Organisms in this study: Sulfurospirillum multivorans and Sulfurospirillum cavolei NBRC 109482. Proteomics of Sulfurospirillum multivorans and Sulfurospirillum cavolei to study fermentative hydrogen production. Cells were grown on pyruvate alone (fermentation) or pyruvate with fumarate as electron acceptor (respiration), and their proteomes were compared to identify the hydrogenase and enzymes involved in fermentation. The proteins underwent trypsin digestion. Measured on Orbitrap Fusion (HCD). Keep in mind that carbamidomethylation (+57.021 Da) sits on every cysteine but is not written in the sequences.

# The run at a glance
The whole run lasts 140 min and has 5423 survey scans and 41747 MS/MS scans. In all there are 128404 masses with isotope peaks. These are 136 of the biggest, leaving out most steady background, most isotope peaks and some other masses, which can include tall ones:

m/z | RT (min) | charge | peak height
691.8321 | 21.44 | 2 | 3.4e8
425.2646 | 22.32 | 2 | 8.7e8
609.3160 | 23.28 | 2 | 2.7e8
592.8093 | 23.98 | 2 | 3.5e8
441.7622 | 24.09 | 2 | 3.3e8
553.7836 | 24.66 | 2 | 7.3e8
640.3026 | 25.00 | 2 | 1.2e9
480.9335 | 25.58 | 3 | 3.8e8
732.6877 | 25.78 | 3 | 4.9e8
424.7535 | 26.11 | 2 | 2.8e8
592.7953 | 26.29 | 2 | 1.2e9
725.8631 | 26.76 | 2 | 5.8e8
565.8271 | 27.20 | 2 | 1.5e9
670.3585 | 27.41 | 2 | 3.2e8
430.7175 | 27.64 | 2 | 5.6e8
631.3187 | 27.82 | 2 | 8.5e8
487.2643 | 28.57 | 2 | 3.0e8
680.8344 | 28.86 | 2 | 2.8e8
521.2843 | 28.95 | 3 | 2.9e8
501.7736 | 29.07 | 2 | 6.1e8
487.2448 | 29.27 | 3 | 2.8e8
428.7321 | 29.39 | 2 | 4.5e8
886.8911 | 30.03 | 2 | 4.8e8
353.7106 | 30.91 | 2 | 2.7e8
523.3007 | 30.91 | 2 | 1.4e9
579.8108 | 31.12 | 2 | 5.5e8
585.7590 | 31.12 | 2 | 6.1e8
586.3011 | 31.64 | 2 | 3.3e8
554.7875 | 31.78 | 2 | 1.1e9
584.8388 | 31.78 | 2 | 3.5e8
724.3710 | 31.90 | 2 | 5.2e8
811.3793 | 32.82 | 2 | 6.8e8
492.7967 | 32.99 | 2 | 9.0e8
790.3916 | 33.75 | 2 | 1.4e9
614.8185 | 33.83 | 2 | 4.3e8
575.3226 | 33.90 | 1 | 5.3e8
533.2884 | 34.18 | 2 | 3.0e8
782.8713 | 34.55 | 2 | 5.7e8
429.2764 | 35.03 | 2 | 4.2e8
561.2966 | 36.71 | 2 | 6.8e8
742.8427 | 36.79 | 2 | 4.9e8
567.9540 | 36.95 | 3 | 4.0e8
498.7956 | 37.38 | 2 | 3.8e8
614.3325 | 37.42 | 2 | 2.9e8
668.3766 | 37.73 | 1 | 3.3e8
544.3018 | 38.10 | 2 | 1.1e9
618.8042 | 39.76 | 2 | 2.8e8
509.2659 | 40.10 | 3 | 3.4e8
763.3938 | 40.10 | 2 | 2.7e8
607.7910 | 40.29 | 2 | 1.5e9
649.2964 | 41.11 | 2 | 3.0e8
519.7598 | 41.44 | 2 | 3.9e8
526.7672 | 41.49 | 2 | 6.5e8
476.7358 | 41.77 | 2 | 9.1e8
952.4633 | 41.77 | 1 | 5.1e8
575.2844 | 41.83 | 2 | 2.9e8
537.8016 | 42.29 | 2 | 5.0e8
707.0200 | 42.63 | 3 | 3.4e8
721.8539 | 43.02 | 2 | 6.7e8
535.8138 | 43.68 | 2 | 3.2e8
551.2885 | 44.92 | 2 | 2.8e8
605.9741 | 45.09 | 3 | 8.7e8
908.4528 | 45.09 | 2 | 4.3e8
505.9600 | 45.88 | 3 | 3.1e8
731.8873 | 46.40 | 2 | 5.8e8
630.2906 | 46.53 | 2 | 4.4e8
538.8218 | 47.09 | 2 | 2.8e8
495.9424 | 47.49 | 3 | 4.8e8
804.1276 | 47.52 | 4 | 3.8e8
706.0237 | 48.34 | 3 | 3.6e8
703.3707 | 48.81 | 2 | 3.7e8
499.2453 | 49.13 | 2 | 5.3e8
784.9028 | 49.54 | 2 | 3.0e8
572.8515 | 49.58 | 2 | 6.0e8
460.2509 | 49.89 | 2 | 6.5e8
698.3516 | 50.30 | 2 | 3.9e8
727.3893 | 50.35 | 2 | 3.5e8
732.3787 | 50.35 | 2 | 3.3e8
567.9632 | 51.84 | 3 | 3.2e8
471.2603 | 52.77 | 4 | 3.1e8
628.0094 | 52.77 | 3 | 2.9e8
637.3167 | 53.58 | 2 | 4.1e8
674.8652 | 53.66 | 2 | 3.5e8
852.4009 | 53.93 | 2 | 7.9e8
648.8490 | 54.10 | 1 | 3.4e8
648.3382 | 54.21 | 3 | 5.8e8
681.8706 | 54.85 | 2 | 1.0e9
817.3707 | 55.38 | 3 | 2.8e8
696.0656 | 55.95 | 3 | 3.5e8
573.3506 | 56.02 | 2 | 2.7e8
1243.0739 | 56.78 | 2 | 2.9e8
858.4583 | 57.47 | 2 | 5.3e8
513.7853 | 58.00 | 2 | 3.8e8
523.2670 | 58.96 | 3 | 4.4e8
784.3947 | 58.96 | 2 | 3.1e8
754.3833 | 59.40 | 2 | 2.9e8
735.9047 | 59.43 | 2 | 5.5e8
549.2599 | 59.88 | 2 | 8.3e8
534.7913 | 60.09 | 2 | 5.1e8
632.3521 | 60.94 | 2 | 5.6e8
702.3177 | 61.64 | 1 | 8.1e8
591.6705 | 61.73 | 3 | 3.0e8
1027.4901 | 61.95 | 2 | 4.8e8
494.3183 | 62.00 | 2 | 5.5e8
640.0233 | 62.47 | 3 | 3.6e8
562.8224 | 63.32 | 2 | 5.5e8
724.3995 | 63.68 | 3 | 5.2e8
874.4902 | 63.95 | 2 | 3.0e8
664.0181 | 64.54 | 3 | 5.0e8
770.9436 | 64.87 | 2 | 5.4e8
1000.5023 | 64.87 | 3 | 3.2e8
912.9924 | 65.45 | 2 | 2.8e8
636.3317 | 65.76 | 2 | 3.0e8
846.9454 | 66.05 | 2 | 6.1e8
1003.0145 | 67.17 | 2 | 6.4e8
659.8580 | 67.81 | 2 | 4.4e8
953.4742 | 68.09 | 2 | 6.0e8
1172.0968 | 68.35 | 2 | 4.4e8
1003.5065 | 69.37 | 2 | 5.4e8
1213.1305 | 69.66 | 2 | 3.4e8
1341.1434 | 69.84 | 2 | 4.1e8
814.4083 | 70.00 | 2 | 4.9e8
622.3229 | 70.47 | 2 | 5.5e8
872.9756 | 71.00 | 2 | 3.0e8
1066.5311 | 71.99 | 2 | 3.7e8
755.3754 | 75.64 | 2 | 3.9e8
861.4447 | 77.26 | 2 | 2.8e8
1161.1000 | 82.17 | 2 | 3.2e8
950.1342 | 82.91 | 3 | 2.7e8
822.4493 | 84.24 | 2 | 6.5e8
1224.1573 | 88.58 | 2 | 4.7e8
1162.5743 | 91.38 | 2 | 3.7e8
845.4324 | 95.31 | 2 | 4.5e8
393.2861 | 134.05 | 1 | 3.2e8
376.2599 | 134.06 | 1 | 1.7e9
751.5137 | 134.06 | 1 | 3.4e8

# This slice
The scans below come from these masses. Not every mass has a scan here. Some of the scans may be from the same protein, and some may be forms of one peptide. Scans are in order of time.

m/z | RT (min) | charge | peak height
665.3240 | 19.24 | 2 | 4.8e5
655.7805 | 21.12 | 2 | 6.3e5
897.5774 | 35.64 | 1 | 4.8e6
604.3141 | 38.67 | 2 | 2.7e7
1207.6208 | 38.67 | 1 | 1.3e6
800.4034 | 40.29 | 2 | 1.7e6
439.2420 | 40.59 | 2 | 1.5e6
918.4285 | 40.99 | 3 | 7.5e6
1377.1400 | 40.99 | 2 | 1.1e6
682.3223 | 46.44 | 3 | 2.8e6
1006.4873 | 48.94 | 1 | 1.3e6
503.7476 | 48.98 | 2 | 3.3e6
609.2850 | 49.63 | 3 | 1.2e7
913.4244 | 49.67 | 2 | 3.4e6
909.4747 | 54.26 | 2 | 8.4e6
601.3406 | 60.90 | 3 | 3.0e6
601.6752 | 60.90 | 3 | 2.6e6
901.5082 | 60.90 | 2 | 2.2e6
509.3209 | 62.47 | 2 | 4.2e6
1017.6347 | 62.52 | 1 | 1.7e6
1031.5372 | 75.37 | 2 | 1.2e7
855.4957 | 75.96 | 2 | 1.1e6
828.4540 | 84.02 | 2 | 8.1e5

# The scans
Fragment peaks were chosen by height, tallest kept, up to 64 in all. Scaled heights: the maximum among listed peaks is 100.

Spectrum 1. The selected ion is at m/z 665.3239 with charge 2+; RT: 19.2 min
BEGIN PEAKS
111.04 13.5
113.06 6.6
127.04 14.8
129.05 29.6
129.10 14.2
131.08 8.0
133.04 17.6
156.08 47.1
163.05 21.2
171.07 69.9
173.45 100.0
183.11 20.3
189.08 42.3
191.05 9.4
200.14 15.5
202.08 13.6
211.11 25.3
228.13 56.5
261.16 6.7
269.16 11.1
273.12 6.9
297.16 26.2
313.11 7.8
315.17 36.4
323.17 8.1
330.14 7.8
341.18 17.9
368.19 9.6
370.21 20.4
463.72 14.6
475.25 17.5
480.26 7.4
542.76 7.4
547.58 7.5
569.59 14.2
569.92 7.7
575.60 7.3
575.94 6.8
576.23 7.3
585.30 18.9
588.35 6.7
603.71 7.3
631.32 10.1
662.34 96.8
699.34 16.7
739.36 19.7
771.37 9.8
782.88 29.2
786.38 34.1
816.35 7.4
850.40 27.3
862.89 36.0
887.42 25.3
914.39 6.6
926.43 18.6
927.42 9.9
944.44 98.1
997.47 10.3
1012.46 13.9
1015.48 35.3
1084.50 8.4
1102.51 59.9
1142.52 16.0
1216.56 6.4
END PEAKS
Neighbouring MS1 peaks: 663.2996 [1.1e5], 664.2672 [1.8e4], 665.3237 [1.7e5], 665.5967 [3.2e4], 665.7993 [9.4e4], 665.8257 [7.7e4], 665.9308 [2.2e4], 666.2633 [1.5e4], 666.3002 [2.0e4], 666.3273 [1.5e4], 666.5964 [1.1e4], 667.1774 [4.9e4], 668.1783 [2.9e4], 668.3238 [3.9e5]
Candidates:
  LNSAGTSNSQTIH | 0.99
Protein: malate dehydrogenase (quinone) (mqo, A0AA86ALZ3)
Fragment assignments:
944.44,y9+
1102.51,y11+
228.13,b2+
156.08,y1+
315.17,b3+
1015.48,y10+
786.38,y7+
297.16,b3-H2O+
211.11,b2-NH3+
887.42,y8+
370.21,y3+
585.30,y5+
926.43,y9-H2O+
699.34,y6+
200.14,a2+
463.72,y9-H2O++
202.08,internal-NS
269.16,y2+
997.47,y10-H2O+
927.42,y9-NH3+
368.19,b4-H2O+
1084.50,y11-H2O+
330.14,internal-NSQ
542.76,y11-H2O++
480.26,y4-H2O+
273.12,internal-NSA
1216.56,y12+

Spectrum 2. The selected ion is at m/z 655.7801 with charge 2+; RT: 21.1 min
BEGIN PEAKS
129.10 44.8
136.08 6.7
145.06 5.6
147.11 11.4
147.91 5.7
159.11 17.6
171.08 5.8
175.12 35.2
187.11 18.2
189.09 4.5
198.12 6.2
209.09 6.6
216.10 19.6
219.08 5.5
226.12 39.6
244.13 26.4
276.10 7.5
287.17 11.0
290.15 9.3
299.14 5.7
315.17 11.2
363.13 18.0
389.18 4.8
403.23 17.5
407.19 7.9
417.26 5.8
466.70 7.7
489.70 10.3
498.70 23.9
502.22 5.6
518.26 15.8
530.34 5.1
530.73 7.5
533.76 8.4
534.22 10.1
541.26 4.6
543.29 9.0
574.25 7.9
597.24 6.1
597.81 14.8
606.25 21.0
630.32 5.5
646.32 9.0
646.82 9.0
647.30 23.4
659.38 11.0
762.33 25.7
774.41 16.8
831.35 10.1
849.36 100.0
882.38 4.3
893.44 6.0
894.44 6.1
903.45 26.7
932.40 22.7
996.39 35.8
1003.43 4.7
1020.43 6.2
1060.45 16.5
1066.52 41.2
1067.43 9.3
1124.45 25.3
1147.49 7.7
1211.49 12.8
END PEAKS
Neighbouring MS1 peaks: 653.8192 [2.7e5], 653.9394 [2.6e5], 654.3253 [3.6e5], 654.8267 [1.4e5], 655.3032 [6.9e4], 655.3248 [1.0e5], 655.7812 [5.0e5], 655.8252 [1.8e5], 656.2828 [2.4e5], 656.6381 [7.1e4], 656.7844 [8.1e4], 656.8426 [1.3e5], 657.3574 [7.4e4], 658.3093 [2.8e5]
Candidates:
  VSGAM(+15.99)SDEDLDR | 0.99
Protein: Thioredoxin (trx2, A0AA86DX86)
Fragment assignments:
849.36,y7+
226.12,b3-H2O+
996.39,y8+
175.12,y1+
244.13,b3+
762.33,y6+
1124.45,y10+
498.70,y8++
647.30,y5+
932.40,y8-CH4SO+
606.25,y11++
216.10,internal-SGA
187.11,b2+
363.13,internal-SGAM(+15.99)
159.11,a2+
403.23,y3+
1060.45,y10-CH4SO+
518.26,y4+
1211.49,y11+
315.17,b4+
287.17,a4+
489.70,y8-H2O++
831.35,y7-H2O+
534.22,y9++
1067.43,y9+
290.15,y2+
574.25,y11-CH4SO++
466.70,y8-CH4SO++
1147.49,y11-CH4SO+
276.10,internal-GAM(+15.99)
597.24,y11-H2O++
145.06,internal-SG
502.22,y9-CH4SO++
219.08,internal-AM(+15.99)
1003.43,y9-CH4SO+

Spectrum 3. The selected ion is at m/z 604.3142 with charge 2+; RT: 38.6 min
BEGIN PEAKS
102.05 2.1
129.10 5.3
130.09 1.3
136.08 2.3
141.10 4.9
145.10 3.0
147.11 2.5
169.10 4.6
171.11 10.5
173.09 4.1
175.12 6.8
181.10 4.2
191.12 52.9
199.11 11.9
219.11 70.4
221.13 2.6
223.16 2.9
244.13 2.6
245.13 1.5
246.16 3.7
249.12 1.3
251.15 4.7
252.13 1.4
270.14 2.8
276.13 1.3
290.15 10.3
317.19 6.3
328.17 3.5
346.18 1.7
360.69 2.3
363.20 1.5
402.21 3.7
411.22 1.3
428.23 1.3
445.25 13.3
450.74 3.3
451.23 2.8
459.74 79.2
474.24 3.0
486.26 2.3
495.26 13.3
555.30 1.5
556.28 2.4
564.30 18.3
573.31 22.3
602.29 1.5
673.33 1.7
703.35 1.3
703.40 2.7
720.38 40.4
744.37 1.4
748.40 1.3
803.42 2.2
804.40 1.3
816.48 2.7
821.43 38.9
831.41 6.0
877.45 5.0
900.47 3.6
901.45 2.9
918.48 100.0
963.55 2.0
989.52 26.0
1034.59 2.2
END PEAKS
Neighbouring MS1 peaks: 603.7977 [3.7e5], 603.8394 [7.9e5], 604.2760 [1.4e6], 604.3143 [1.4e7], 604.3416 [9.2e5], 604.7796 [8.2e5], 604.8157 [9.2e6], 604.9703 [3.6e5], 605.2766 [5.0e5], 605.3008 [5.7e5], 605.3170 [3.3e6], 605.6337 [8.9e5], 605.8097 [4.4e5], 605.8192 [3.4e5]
Candidates:
  AFAPTFQQAAR | 0.99
Protein: Thioredoxin (trx2, A0AA86DX86)
Fragment assignments:
918.48,y8+
459.74,y8++
219.11,b2+
191.12,a2+
720.38,y6+
821.43,y7+
989.52,y9+
573.31,y5+
445.25,y4+
495.26,y9++
199.11,internal-PT
171.11,internal-PT-CO
290.15,b3+
175.12,y1+
317.19,y3+
141.10,internal-AP-CO
169.10,internal-AP
181.10,internal-PT-H2O
402.21,y7-H2O++
246.16,y2+
900.47,y8-H2O+
328.17,internal-PTF-H2O
450.74,y8-H2O++
474.24,internal-PTFQ
901.45,y8-NH3+
451.23,y8-NH3++
270.14,internal-APT
221.13,internal-TF-CO
556.28,y5-NH3+
486.26,y9-H2O++
360.69,y6++
803.42,y7-H2O+
673.33,internal-PTFQQA
346.18,internal-PTF
602.29,internal-PTFQQ
252.13,internal-APT-H2O
276.13,internal-FQ
703.35,y6-NH3+
428.23,y4-NH3+
411.22,y7++
249.12,internal-TF
804.40,y7-NH3+
Probable second peptide in the scan: TAAFLADELKK (2+, m/z 603.84): y1+ 147.11, b2+ 173.09, b3+ 244.13, y6+ 703.40, y7+ 816.48, y8+ 963.55, y9+ 1034.59

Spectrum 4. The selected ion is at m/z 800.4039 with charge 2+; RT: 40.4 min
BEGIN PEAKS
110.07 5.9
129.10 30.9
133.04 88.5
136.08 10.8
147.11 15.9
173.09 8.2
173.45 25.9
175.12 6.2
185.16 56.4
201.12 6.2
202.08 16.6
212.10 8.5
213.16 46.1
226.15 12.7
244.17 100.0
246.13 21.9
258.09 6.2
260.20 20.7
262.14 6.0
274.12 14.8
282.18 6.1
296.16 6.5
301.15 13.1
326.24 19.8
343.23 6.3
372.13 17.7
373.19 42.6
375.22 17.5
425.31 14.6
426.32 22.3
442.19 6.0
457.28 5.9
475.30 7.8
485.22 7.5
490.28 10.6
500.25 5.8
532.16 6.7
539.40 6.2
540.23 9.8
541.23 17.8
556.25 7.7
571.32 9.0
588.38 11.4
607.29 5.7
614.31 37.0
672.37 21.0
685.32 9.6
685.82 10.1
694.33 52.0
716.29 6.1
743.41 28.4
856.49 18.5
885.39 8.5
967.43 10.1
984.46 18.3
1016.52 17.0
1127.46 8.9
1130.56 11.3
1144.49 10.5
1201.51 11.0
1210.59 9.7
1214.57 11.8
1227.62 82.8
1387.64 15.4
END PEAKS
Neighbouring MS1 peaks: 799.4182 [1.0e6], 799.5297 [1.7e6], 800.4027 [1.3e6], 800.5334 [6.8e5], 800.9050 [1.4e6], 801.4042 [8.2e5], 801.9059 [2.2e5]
Candidates:
  VICPNCLATNNVPK | 0.99
Protein: Thioredoxin (trx2, A0AA86DX86)
Fragment assignments:
244.17,y2+
133.04,imm. C(cam)
1227.62,y11+
185.16,a2+
694.33,y12++
213.16,b2+
373.19,b3+
614.31,y11++
129.10,y1-H2O+
743.41,y7+
246.13,internal-IC-CO
672.37,y6+
856.49,y8+
372.13,internal-CPN
1016.52,y9+
147.11,y1+
1387.64,y12+
274.12,internal-IC
226.15,y2-H2O+
1130.56,y10+
685.82,y12-NH3++
1210.59,y11-NH3+
685.32,y12-H2O++
571.32,y5+
212.10,internal-PN
173.09,internal-AT
556.25,internal-PNCLA
485.22,internal-ICPN
532.16,internal-CPNC
343.23,y3+
258.09,internal-CP
457.28,y4+
500.25,y9-NH3++

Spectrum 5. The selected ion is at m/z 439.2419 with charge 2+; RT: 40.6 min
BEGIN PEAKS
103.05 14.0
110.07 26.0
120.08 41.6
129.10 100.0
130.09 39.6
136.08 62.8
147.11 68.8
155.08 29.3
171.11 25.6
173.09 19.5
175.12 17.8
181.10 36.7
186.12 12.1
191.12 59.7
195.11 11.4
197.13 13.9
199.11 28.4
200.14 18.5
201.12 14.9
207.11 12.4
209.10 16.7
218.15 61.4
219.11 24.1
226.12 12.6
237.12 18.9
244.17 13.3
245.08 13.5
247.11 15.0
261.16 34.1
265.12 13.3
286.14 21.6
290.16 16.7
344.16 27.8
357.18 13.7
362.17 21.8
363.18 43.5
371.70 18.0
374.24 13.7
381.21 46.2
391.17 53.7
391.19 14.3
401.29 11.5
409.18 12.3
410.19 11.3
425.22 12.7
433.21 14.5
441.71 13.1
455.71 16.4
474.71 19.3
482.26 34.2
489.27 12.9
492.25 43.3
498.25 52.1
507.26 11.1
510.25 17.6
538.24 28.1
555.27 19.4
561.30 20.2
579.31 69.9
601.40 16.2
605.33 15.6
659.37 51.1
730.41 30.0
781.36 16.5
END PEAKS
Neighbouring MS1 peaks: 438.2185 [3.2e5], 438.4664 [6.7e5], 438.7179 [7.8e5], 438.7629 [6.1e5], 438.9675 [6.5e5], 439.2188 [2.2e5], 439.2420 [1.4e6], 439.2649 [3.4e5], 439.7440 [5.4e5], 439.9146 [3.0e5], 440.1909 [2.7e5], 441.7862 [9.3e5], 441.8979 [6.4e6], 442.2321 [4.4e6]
Candidates:
  FAGLDINK | 0.99
Protein: Polysulfide reductase, chain C (SMUL_3273, A0AA86AQ98)
Fragment assignments:
129.10,y1-H2O+
147.11,y1+
191.12,a2+
659.37,y6+
120.08,imm. F
130.09,y1-NH3+
261.16,y2+
730.41,y7+
219.11,b2+
286.14,internal-GLD
357.18,internal-AGLD
374.24,y3+
489.27,y4+
Probable second peptide in the scan: EAAHFKDEIMPTYAK (4+, m/z 438.47): y2+ 218.15, y3+ 381.21, b4+ 409.18, y4+ 482.26, y5+ 579.31

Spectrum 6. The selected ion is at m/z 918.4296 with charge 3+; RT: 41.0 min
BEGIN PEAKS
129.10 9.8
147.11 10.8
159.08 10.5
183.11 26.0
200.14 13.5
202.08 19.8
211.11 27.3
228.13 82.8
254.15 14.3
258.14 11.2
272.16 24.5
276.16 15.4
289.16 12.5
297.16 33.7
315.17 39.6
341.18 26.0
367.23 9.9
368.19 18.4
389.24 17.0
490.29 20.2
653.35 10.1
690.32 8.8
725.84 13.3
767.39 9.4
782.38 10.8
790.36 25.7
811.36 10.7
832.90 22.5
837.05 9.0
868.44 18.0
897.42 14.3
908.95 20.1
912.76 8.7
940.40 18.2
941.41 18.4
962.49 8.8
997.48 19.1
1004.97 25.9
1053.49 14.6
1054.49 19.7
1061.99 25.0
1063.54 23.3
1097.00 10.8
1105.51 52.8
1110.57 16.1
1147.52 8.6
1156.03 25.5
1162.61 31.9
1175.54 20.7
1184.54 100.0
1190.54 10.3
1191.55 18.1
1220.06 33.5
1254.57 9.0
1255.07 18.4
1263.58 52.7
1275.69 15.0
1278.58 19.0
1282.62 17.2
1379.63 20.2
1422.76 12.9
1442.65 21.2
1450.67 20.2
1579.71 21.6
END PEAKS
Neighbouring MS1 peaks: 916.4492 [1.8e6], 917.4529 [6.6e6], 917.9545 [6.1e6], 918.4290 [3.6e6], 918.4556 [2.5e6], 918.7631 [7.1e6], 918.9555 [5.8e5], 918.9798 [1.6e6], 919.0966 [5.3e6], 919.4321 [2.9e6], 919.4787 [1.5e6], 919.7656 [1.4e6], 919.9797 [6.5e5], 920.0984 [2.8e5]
Relative to scan 1, the neutral mass is about 1423.63 Da heavier. Shared peaks include scan 1's b2+ and b3+. Moved by the same mass: scan 1's y1+ to 1579.71 (y13+ here).
Candidates:
  LNSAGTSNSQTIHCGDIETNYTLEK | 0.99
Protein: malate dehydrogenase (quinone) (mqo, A0AA86ALZ3)
Fragment assignments:
1184.54,y21++
228.13,b2+
1105.51,y19++
1263.58,y23++
315.17,b3+
297.16,b3-H2O+
1220.06,y22++
211.11,b2-NH3+
1004.97,y17++
790.36,y13++
1156.03,y20++
1061.99,y18++
1579.71,y13+
1442.65,y12+
1175.54,y21-H2O++
490.29,y4+
202.08,internal-NS
997.48,y8+
1255.07,y23-NH3++
368.19,b4-H2O+
868.44,y7+
1282.62,y11+
389.24,y3+
1110.57,y9+
276.16,y2+
1053.49,y18-NH3++
897.42,y15++
200.14,a2+
258.14,y2-H2O+
147.11,y1+
1097.00,y19-NH3++
159.08,internal-SA
653.35,y5+
129.10,y1-H2O+
767.39,y6+
1254.57,y23-H2O++
912.76,prec-NH3+++
1147.52,y20-NH3++
Probable second peptide in the scan: GITIATSHIEYETENR (2+, m/z 917.45): b3+ 272.16, y2+ 289.16, y6+ 811.36, y7+ 940.40, y9+ 1190.54

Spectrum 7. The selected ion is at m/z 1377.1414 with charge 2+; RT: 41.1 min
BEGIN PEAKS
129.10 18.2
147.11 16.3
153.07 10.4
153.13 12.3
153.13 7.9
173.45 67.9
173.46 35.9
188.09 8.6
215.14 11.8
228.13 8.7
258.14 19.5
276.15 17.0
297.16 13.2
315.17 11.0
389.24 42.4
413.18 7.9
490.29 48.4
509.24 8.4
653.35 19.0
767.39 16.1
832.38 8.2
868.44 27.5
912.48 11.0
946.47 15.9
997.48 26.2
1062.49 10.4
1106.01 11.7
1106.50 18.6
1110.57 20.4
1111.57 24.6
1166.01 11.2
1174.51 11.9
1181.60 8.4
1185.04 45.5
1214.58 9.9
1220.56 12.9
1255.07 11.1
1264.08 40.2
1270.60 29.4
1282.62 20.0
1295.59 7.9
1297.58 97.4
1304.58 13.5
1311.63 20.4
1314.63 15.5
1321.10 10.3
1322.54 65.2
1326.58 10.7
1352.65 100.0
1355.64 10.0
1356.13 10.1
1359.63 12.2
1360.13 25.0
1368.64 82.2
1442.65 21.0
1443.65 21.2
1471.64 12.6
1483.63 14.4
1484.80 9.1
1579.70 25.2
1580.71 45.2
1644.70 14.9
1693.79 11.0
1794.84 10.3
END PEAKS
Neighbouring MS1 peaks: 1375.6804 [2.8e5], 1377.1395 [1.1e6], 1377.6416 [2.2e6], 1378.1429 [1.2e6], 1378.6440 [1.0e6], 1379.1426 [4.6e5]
The same neutral mass as scan 6, in a different charge state and at about the same time. Recurring here: scan 6's y5+, y6+, y7+, y8+, y9+, y11+, y12+ and y13+.
Candidates:
  LNSAGTSNSQTIHCGDIETNYTLEK | 0.99
Protein: malate dehydrogenase (quinone) (mqo, A0AA86ALZ3)
Fragment assignments:
490.29,y4+
1580.71,y13+ isotope
389.24,y3+
868.44,y7+
997.48,y8+
1579.70,y13+
1111.57,y9+ isotope
1443.65,y12+ isotope
1442.65,y12+
1110.57,y9+
1311.63,b13+
1282.62,y11+
258.14,y2-H2O+
653.35,y5+
129.10,y1-H2O+
276.15,y2+
147.11,y1+
767.39,y6+
297.16,b3-H2O+
1174.51,b22-NH3++
1255.07,y23-NH3++
315.17,b3+
228.13,b2+
832.38,b9+

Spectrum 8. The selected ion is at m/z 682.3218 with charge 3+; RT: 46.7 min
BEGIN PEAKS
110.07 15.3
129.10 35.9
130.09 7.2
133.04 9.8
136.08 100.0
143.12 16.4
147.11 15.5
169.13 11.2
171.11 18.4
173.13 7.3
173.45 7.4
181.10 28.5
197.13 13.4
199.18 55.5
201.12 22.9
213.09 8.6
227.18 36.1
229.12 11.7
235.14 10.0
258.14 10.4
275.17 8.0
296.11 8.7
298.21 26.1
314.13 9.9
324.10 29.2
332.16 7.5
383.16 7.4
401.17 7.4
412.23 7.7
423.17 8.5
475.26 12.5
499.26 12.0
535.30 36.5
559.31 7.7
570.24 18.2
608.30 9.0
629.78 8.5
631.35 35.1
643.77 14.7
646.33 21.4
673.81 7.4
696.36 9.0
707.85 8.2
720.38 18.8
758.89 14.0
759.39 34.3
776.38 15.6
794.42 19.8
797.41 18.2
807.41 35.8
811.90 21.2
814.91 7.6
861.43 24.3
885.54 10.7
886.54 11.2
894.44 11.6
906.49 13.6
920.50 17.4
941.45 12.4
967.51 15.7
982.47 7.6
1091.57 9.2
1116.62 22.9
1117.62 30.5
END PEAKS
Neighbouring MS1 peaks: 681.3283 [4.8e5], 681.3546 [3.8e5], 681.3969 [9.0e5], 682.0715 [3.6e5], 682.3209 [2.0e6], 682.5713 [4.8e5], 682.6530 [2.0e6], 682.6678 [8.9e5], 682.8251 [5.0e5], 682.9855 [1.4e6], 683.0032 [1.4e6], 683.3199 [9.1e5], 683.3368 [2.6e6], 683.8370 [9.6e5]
Candidates:
  YCVAHGHEGQFLFSHQK | 0.99
Protein: malate dehydrogenase (quinone) (mqo, A0AA86ALZ3)
Fragment assignments:
136.08,imm. Y
129.10,y1-H2O+
324.10,b2+
861.43,y15++
646.33,y5+
811.90,y14++
570.24,b10++
776.38,y13++
147.11,y1+
110.07,imm. H
643.77,b11++
906.49,y7+
941.45,y16++
499.26,y4+
258.14,y2-NH3+
133.04,imm. C(cam)
1091.57,y9+
296.11,a2+
423.17,b3+
707.85,y12++
275.17,y2+
412.23,y3+
130.09,y1-NH3+
Probable second peptide in the scan: IIAVEPDTSPVLSGGAPGPHK (3+, m/z 681.37): b2+ 227.18, b3+ 298.21, y5+ 535.30, y8+ 720.38, y9+ 807.41, y10+ 920.50, y12+ 1116.62

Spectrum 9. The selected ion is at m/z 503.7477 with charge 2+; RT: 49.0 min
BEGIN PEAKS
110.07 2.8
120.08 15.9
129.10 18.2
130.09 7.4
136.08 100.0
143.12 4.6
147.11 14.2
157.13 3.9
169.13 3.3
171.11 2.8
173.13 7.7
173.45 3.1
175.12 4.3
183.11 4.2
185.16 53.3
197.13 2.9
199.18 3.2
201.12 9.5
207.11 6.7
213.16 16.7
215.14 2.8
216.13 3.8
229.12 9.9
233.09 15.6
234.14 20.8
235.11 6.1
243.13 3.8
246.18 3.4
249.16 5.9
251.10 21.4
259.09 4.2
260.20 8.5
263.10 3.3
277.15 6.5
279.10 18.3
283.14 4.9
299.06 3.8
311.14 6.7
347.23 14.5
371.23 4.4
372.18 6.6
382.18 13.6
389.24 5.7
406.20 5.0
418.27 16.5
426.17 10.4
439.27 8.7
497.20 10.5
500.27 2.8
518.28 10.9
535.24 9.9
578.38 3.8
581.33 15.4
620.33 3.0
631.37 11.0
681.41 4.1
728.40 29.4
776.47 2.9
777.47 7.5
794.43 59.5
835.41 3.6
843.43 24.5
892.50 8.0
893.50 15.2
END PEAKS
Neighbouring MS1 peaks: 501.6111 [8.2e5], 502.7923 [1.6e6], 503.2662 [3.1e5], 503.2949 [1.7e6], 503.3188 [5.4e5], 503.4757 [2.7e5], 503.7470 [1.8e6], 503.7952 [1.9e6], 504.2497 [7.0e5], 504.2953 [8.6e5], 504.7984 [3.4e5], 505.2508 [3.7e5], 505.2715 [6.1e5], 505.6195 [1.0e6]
Candidates:
  YDFYALSK | 0.99
Protein: Polysulfide reductase, chain C (SMUL_3273, A0AA86AQ98)
Fragment assignments:
136.08,imm. Y
728.40,y6+
843.43,y7+
251.10,a2+
234.14,y2+
279.10,b2+
129.10,y1-H2O+
418.27,y4+
120.08,imm. F
581.33,y5+
347.23,y3+
147.11,y1+
382.18,internal-FYA
497.20,internal-DFYA
426.17,b3+
201.12,y4-NH3++
130.09,y1-NH3+
311.14,internal-FY
207.11,internal-YA-CO
235.11,internal-YA
283.14,internal-FY-CO
216.13,y2-H2O+
263.10,internal-DF

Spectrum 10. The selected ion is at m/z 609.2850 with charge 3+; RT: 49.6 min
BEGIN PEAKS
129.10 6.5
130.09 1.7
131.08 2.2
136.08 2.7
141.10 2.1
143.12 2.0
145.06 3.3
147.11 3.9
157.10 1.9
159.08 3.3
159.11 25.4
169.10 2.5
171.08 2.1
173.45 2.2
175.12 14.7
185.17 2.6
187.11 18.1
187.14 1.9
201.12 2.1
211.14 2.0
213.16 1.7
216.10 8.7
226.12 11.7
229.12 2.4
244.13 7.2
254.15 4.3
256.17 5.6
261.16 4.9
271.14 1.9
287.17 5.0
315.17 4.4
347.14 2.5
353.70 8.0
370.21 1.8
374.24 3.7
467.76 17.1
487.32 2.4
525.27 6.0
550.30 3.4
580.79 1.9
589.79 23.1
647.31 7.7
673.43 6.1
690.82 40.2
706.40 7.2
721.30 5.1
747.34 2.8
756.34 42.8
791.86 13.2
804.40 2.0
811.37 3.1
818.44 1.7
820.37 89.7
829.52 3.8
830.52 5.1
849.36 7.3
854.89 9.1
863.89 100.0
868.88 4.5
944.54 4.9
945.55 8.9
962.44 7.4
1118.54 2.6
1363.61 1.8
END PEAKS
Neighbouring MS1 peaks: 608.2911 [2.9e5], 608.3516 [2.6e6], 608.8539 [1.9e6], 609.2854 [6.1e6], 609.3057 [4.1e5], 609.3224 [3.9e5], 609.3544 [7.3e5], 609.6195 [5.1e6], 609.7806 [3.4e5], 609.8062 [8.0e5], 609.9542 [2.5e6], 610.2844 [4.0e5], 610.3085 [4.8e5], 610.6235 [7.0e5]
Compared with scan 2, the neutral mass is about 515.29 Da heavier. Shared peaks include that scan's b2+, b3+, b4+ and y1+. Moved by the same mass, divided by the ion's charge: scan 2's y8++ to 756.34 (y12++ here), y9++ to 791.86 (y13++ here), y11++ to 863.89 (y15++ here).
Candidates:
  VSGAMSDEDLDRFVER | 0.99
Protein: Thioredoxin (trx2, A0AA86DX86)
Fragment assignments:
863.89,y15++
820.37,y14++
756.34,y12++
690.82,y11++
159.11,a2+
589.79,y9++
187.11,b2+
467.76,y7++
175.12,y1+
791.86,y13++
226.12,b3-H2O+
854.89,y15-H2O++
216.10,internal-SGA
353.70,y5++
647.31,y10++
244.13,b3+
706.40,y5+
525.27,y8++
287.17,a4+
315.17,b4+
550.30,y4+
145.06,internal-SG
811.37,y14-H2O++
747.34,y12-H2O++
169.10,b2-H2O+
347.14,internal-SGAM
229.12,internal-DL
201.12,internal-DL-CO
804.40,y6-NH3+
580.79,y9-H2O++
1363.61,y11-NH3+

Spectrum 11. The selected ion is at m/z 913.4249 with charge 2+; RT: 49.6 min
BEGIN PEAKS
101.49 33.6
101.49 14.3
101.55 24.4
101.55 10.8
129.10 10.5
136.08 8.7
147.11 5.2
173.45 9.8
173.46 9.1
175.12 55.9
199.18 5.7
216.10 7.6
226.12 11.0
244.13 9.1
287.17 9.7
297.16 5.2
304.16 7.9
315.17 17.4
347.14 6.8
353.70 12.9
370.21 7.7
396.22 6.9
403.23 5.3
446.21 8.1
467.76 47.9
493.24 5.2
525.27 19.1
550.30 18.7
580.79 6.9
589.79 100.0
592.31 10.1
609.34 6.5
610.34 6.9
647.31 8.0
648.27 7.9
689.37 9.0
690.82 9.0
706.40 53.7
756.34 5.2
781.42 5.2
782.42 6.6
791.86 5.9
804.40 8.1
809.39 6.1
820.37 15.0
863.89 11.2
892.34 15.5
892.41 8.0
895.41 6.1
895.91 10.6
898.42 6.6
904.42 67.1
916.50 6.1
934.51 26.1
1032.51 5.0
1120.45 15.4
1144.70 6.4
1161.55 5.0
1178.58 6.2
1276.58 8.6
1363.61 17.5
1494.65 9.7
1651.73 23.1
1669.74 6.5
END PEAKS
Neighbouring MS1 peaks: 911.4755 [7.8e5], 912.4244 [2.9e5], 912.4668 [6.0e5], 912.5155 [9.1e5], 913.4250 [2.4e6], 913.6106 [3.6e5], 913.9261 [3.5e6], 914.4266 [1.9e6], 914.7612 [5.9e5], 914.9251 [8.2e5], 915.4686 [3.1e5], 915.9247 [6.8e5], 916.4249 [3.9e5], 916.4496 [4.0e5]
Same neutral mass as scan 10, in a different charge state and at about the same time. Recurring here: that scan's y8++, y9++, y10++, y11++, y12++, y13++, y14++ and y15++.
Candidates:
  VSGAMSDEDLDRFVER | 0.99
Protein: Thioredoxin (trx2, A0AA86DX86)
Fragment assignments:
589.79,y9++
904.42,prec-H2O++
175.12,y1+
706.40,y5+
934.51,y7+
1651.73,b15+
525.27,y8++
550.30,y4+
1363.61,y11-NH3+
315.17,b4+
892.34,b9+
1120.45,b11+
820.37,y14++
863.89,y15++
226.12,b3-H2O+
1494.65,y12-NH3+
287.17,a4+
244.13,b3+
689.37,y5-NH3+
690.82,y11++
1276.58,y10-NH3+
446.21,b5+
804.40,y6-NH3+
647.31,y10++
304.16,y2+
648.27,b7+
216.10,internal-SGA
580.79,y9-H2O++
347.14,internal-SGAM
1178.58,y9+
916.50,y7-H2O+
791.86,y13++
403.23,y3+
756.34,y12++
297.16,b4-H2O+
1032.51,y8-NH3+
1161.55,y9-NH3+

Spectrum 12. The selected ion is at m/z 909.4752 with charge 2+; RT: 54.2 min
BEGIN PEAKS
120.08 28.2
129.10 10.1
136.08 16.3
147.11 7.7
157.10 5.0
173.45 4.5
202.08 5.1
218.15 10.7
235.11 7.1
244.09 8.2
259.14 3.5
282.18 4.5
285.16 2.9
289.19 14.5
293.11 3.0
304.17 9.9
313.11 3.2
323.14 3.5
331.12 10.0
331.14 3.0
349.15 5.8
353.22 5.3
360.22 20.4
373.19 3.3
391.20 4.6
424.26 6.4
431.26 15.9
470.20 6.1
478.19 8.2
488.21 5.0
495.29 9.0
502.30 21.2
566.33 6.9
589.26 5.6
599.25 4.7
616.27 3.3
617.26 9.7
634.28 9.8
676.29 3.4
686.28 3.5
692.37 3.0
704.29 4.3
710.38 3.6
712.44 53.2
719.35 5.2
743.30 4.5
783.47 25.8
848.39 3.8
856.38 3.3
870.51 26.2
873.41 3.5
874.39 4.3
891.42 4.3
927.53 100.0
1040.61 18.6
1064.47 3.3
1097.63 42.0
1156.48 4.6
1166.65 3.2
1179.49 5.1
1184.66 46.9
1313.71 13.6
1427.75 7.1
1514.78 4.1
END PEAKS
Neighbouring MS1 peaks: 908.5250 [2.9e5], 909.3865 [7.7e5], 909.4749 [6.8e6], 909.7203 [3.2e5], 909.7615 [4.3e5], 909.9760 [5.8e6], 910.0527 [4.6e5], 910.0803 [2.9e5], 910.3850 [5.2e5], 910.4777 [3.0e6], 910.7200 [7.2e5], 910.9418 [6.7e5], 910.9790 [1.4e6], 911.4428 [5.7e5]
Candidates:
  GVFSNESGLGSAPIAAAAAK | 0.99
Protein: Sodium/alanine symporter (SMUL_3213, A0AA86APM5)
Fragment assignments:
927.53,y11+
712.44,y8+
1184.66,y14+
1097.63,y13+
120.08,imm. F
870.51,y10+
783.47,y9+
502.30,y6+
360.22,y4+
1040.61,y12+
431.26,y5+
289.19,y3+
1313.71,y15+
218.15,y2+
129.10,a2+
331.12,internal-SNE
304.17,b3+
634.28,b6+
617.26,b6-NH3+
495.29,internal-PIAAAA
478.19,internal-FSNE
244.09,internal-NE
147.11,y1+
1427.75,y16+
235.11,internal-FS
424.26,internal-PIAAA
349.15,internal-FSN
353.22,internal-APIA
202.08,internal-SN
157.10,b2+
488.21,b5-NH3+
391.20,b4+
282.18,internal-API
891.42,b9+
704.29,b7-NH3+
874.39,b9-NH3+
1514.78,y17+
873.41,b9-H2O+
616.27,b6-H2O+
373.19,b4-H2O+
1166.65,y14-H2O+
313.11,internal-SNE-H2O
331.14,internal-FSN-H2O
285.16,internal-AAAA

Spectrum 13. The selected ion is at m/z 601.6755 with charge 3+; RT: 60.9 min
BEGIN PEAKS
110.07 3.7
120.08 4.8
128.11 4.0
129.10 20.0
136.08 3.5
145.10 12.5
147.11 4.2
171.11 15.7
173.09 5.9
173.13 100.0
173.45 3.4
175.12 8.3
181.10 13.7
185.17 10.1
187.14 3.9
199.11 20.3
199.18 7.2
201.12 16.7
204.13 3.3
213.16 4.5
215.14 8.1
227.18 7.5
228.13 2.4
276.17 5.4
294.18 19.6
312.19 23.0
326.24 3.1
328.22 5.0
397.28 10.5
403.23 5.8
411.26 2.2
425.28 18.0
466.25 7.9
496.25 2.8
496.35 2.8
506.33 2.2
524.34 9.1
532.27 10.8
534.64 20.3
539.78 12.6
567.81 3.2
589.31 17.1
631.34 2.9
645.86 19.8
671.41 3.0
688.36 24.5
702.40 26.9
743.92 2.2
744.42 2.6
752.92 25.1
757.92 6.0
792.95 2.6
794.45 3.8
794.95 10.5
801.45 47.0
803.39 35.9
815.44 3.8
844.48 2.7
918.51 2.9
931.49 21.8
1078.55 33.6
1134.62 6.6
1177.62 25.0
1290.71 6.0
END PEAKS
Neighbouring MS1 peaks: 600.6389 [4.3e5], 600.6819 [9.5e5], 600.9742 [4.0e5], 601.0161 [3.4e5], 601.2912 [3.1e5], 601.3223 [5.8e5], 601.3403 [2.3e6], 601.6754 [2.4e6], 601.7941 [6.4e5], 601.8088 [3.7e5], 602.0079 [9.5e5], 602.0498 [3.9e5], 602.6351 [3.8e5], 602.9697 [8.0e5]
Candidates:
  SIPTLIVFKDGVEVER picked at isotope +1 | 0.99
Protein: Thioredoxin (trx2, A0AA86DX86)
Fragment assignments:
173.13,a2+
801.45,y14++
803.39,y7+
1078.55,y9+
702.40,y12++
752.92,y13++
1177.62,y10+
688.36,y6+
312.19,internal-IPT
931.49,y8+
199.11,internal-PT
534.64,y14+++
645.86,y11++
294.18,internal-IPT-H2O
425.28,internal-IPTL
589.31,y10++
201.12,b2+
171.11,internal-PT-CO
181.10,internal-PT-H2O
539.78,y9++
532.27,y4+
185.17,internal-IV-CO
524.34,internal-PTLIV
175.12,y1+
215.14,internal-TL
466.25,y8++
227.18,internal-LI
199.18,internal-LI-CO
1290.71,y11+
403.23,y3+
276.17,internal-FK
328.22,internal-TLI
120.08,imm. F
213.16,internal-IV
187.14,internal-TL-CO
326.24,internal-LIV
671.41,internal-PTLIVF
631.34,y5+
744.42,y13-H2O++ isotope
743.92,y13-H2O++

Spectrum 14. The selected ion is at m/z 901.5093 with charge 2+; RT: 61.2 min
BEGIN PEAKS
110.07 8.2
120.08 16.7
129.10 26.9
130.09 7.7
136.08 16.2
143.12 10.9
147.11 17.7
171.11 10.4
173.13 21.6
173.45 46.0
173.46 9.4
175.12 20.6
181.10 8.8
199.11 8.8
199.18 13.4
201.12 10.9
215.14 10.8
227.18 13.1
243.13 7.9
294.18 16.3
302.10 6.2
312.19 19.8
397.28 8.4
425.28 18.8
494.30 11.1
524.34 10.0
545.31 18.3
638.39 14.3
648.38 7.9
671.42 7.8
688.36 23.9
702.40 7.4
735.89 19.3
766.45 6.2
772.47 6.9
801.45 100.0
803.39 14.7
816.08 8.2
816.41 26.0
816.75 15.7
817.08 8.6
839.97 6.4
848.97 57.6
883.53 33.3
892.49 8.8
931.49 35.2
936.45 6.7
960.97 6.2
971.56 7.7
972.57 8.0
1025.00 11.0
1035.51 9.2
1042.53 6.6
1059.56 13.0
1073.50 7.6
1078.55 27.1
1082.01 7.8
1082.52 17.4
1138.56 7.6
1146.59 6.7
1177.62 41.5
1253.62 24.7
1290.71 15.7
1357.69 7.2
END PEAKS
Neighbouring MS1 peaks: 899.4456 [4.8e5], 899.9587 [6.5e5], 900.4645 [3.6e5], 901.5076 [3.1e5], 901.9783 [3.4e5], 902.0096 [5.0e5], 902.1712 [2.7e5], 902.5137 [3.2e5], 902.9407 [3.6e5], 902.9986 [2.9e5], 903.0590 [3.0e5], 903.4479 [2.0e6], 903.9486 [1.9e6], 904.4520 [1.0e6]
Candidates:
  SIPTLIVFKDGVEVER | 0.99
Protein: Thioredoxin (trx2, A0AA86DX86)
Fragment assignments:
801.45,y14++
1177.62,y10+
1078.55,y9+
688.36,y6+
173.13,a2+
175.12,y1+
312.19,internal-IPT
425.28,internal-IPTL
120.08,imm. F
294.18,internal-IPT-H2O
1290.71,y11+
803.39,y7+
494.30,b5-H2O+
201.12,b2+
524.34,internal-PTLIV
702.40,y12++

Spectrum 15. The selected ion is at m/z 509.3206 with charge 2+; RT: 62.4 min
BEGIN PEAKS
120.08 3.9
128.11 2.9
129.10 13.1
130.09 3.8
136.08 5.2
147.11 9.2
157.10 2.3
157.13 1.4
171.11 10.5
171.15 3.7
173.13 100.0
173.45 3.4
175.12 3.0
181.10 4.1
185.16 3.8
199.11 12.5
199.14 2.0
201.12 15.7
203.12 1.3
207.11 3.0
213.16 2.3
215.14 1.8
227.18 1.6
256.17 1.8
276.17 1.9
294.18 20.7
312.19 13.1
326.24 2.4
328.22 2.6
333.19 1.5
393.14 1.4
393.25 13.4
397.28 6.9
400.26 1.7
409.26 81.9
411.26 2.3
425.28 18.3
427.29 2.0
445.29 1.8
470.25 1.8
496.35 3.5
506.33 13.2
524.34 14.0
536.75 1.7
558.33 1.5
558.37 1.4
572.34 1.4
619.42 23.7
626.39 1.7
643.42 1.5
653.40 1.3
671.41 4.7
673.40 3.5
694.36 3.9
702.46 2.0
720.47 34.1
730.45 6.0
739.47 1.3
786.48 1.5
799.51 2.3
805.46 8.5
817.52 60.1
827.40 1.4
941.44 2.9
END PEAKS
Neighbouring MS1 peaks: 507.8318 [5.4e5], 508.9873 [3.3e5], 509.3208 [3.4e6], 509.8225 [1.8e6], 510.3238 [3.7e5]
Compared with scan 14, this peptide measures about 784.38 Da lighter. Shared peaks include that scan's b2+. Shifted by that mass, divided by the ion's charge: scan 14's y9+ to 294.18 (y2+ here), y10+ to 393.25 (y3+ here), y11+ to 506.33 (y4+ here), y14++ to 409.26 (y7++ here).
Candidates:
  SIPTLIVFK | 0.99
Protein: Thioredoxin (trx2, A0AA86DX86)
Fragment assignments:
173.13,a2+
409.26,y7++
817.52,y7+
720.47,y6+
619.42,y5+
294.18,y2+
425.28,internal-IPTL
201.12,b2+
524.34,internal-PTLIV
393.25,y3+
506.33,y4+
312.19,internal-IPT
129.10,y1-H2O+
199.11,internal-PT
171.11,internal-PT-CO
147.11,y1+
671.41,internal-PTLIVF
181.10,internal-PT-H2O
120.08,imm. F
130.09,y1-NH3+
185.16,internal-IV-CO
328.22,internal-TLI
326.24,internal-LIV
213.16,internal-IV
799.51,y7-H2O+
427.29,internal-TLIV
702.46,y6-H2O+
276.17,y2-H2O+
215.14,internal-TL
400.26,y7-H2O++
227.18,internal-LI

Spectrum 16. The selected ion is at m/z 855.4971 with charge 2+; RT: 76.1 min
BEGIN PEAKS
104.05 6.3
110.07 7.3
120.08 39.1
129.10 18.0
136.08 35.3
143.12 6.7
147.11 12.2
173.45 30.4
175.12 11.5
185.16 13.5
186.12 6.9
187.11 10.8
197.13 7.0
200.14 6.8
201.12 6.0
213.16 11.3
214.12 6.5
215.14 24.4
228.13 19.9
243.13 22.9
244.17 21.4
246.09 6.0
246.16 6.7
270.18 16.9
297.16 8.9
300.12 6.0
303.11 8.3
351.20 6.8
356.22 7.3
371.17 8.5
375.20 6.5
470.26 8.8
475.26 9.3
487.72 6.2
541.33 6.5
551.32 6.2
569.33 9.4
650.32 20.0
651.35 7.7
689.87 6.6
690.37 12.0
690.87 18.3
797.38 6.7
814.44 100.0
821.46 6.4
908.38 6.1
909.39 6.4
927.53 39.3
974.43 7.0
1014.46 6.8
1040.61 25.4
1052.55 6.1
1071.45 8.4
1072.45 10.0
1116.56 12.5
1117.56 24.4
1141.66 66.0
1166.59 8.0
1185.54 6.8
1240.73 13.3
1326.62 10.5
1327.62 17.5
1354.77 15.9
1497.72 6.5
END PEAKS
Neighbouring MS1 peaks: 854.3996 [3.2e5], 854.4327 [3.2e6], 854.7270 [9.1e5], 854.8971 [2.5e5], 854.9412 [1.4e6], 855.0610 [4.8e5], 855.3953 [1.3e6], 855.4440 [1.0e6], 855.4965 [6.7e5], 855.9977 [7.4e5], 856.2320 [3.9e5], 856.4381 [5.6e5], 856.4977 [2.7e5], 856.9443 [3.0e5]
Candidates:
  EIINVTLLPLESVNR | 0.99
Protein: Undecaprenyl-phosphate galactosephosphotransferase (SMUL_2533, A0AA86AQ76)
Fragment assignments:
814.44,y7+
1141.66,y10+
927.53,y8+
1040.61,y9+
215.14,a2+
243.13,b2+
1354.77,y12+
1240.73,y11+
175.12,y1+
569.33,b5+
475.26,y4+
470.26,b4+
356.22,b3+
541.33,a5+
551.32,b5-H2O+

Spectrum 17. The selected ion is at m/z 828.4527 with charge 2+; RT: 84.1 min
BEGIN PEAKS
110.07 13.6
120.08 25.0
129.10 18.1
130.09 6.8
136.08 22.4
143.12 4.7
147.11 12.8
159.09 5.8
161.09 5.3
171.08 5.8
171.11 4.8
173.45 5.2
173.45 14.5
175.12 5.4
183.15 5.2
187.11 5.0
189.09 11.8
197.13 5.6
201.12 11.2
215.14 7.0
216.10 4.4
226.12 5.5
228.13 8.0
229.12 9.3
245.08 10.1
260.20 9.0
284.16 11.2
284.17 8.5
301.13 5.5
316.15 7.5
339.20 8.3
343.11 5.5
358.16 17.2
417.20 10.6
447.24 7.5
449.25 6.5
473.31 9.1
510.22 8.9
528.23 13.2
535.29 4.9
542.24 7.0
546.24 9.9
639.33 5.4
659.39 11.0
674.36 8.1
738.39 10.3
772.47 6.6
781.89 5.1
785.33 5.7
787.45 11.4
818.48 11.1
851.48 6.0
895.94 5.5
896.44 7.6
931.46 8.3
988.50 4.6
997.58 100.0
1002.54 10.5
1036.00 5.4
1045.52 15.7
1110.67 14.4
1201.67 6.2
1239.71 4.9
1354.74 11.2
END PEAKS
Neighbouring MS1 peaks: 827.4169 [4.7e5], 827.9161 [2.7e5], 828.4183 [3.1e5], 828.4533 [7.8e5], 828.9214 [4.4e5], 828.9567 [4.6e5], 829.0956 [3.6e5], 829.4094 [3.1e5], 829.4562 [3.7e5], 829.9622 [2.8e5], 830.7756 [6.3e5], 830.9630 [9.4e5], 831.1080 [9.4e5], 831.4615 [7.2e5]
Candidates:
  TSLDELPQLWNVLK | 0.99
Protein: Undecaprenyl-phosphate galactosephosphotransferase (SMUL_2533, A0AA86AQ76)
Fragment assignments:
997.58,y8+
129.10,y1-H2O+
358.16,internal-LDE
1110.67,y9+
528.23,b5-H2O+
147.11,y1+
189.09,b2+
284.16,b3-H2O+
1354.74,y11+
659.39,y5+
417.20,b4+
738.39,internal-PQLWNV
546.24,b5+
473.31,y4+
260.20,y2+
339.20,internal-LPQ
316.15,internal-SLD
130.09,y1-NH3+
772.47,y6+
171.08,b2-H2O+
159.09,imm. W
639.33,internal-PQLWN
161.09,a2+
1239.71,y10+

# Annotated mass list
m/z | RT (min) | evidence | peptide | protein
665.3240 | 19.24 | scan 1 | LNSAGTSNSQTIH | mqo
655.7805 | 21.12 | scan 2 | VSGAM(+15.99)SDEDLDR | trx2
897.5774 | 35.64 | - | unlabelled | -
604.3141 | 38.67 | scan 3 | AFAPTFQQAAR | trx2
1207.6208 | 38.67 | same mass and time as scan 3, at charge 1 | AFAPTFQQAAR | trx2
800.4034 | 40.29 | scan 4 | VICPNCLATNNVPK | trx2
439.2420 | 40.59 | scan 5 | FAGLDINK | Polysulfide reductase, chain C (A0AA86AQ98)
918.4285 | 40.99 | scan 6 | LNSAGTSNSQTIHCGDIETNYTLEK | mqo
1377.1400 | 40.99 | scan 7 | LNSAGTSNSQTIHCGDIETNYTLEK | mqo
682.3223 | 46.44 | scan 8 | YCVAHGHEGQFLFSHQK | mqo
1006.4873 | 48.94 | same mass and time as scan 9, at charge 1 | YDFYALSK | Polysulfide reductase, chain C (A0AA86AQ98)
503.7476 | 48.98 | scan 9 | YDFYALSK | Polysulfide reductase, chain C (A0AA86AQ98)
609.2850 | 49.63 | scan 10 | VSGAMSDEDLDRFVER | trx2
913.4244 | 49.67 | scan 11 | VSGAMSDEDLDRFVER | trx2
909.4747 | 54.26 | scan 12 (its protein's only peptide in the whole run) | GVFSNESGLGSAPIAAAAAK | Sodium/alanine symporter (A0AA86APM5) (rests on one peptide)
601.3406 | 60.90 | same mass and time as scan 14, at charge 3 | SIPTLIVFKDGVEVER | trx2
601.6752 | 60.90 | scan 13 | SIPTLIVFKDGVEVER picked at isotope +1 | trx2
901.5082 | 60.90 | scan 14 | SIPTLIVFKDGVEVER | trx2
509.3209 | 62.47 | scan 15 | SIPTLIVFK | trx2
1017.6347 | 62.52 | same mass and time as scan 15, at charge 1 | SIPTLIVFK | trx2
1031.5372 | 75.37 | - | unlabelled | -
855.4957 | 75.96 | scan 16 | EIINVTLLPLESVNR | Undecaprenyl-phosphate galactosephosphotransferase (A0AA86AQ76)
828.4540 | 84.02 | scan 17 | TSLDELPQLWNVLK | Undecaprenyl-phosphate galactosephosphotransferase (A0AA86AQ76)

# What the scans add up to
- Scans 1, 6, 7 and 8: 3 peptides of malate dehydrogenase (quinone) (mqo, A0AA86ALZ3). These scans cover residues 45-69 and 83-99 of its 446 residues.
- Scans 2, 3, 4, 10, 11, 13, 14 and 15: 6 peptides of Thioredoxin (trx2, A0AA86DX86). These scans cover residues 3-16, 70-80 and 107-138 of its 140 residues.
- Scans 5 and 9: 2 peptides of Polysulfide reductase, chain C (SMUL_3273, A0AA86AQ98). These scans cover residues 6-13 and 372-379 of its 421 residues.
- Scans 16 and 17: 2 peptides of Undecaprenyl-phosphate galactosephosphotransferase (SMUL_2533, A0AA86AQ76). These scans cover residues 159-173 and 355-368 of its 452 residues.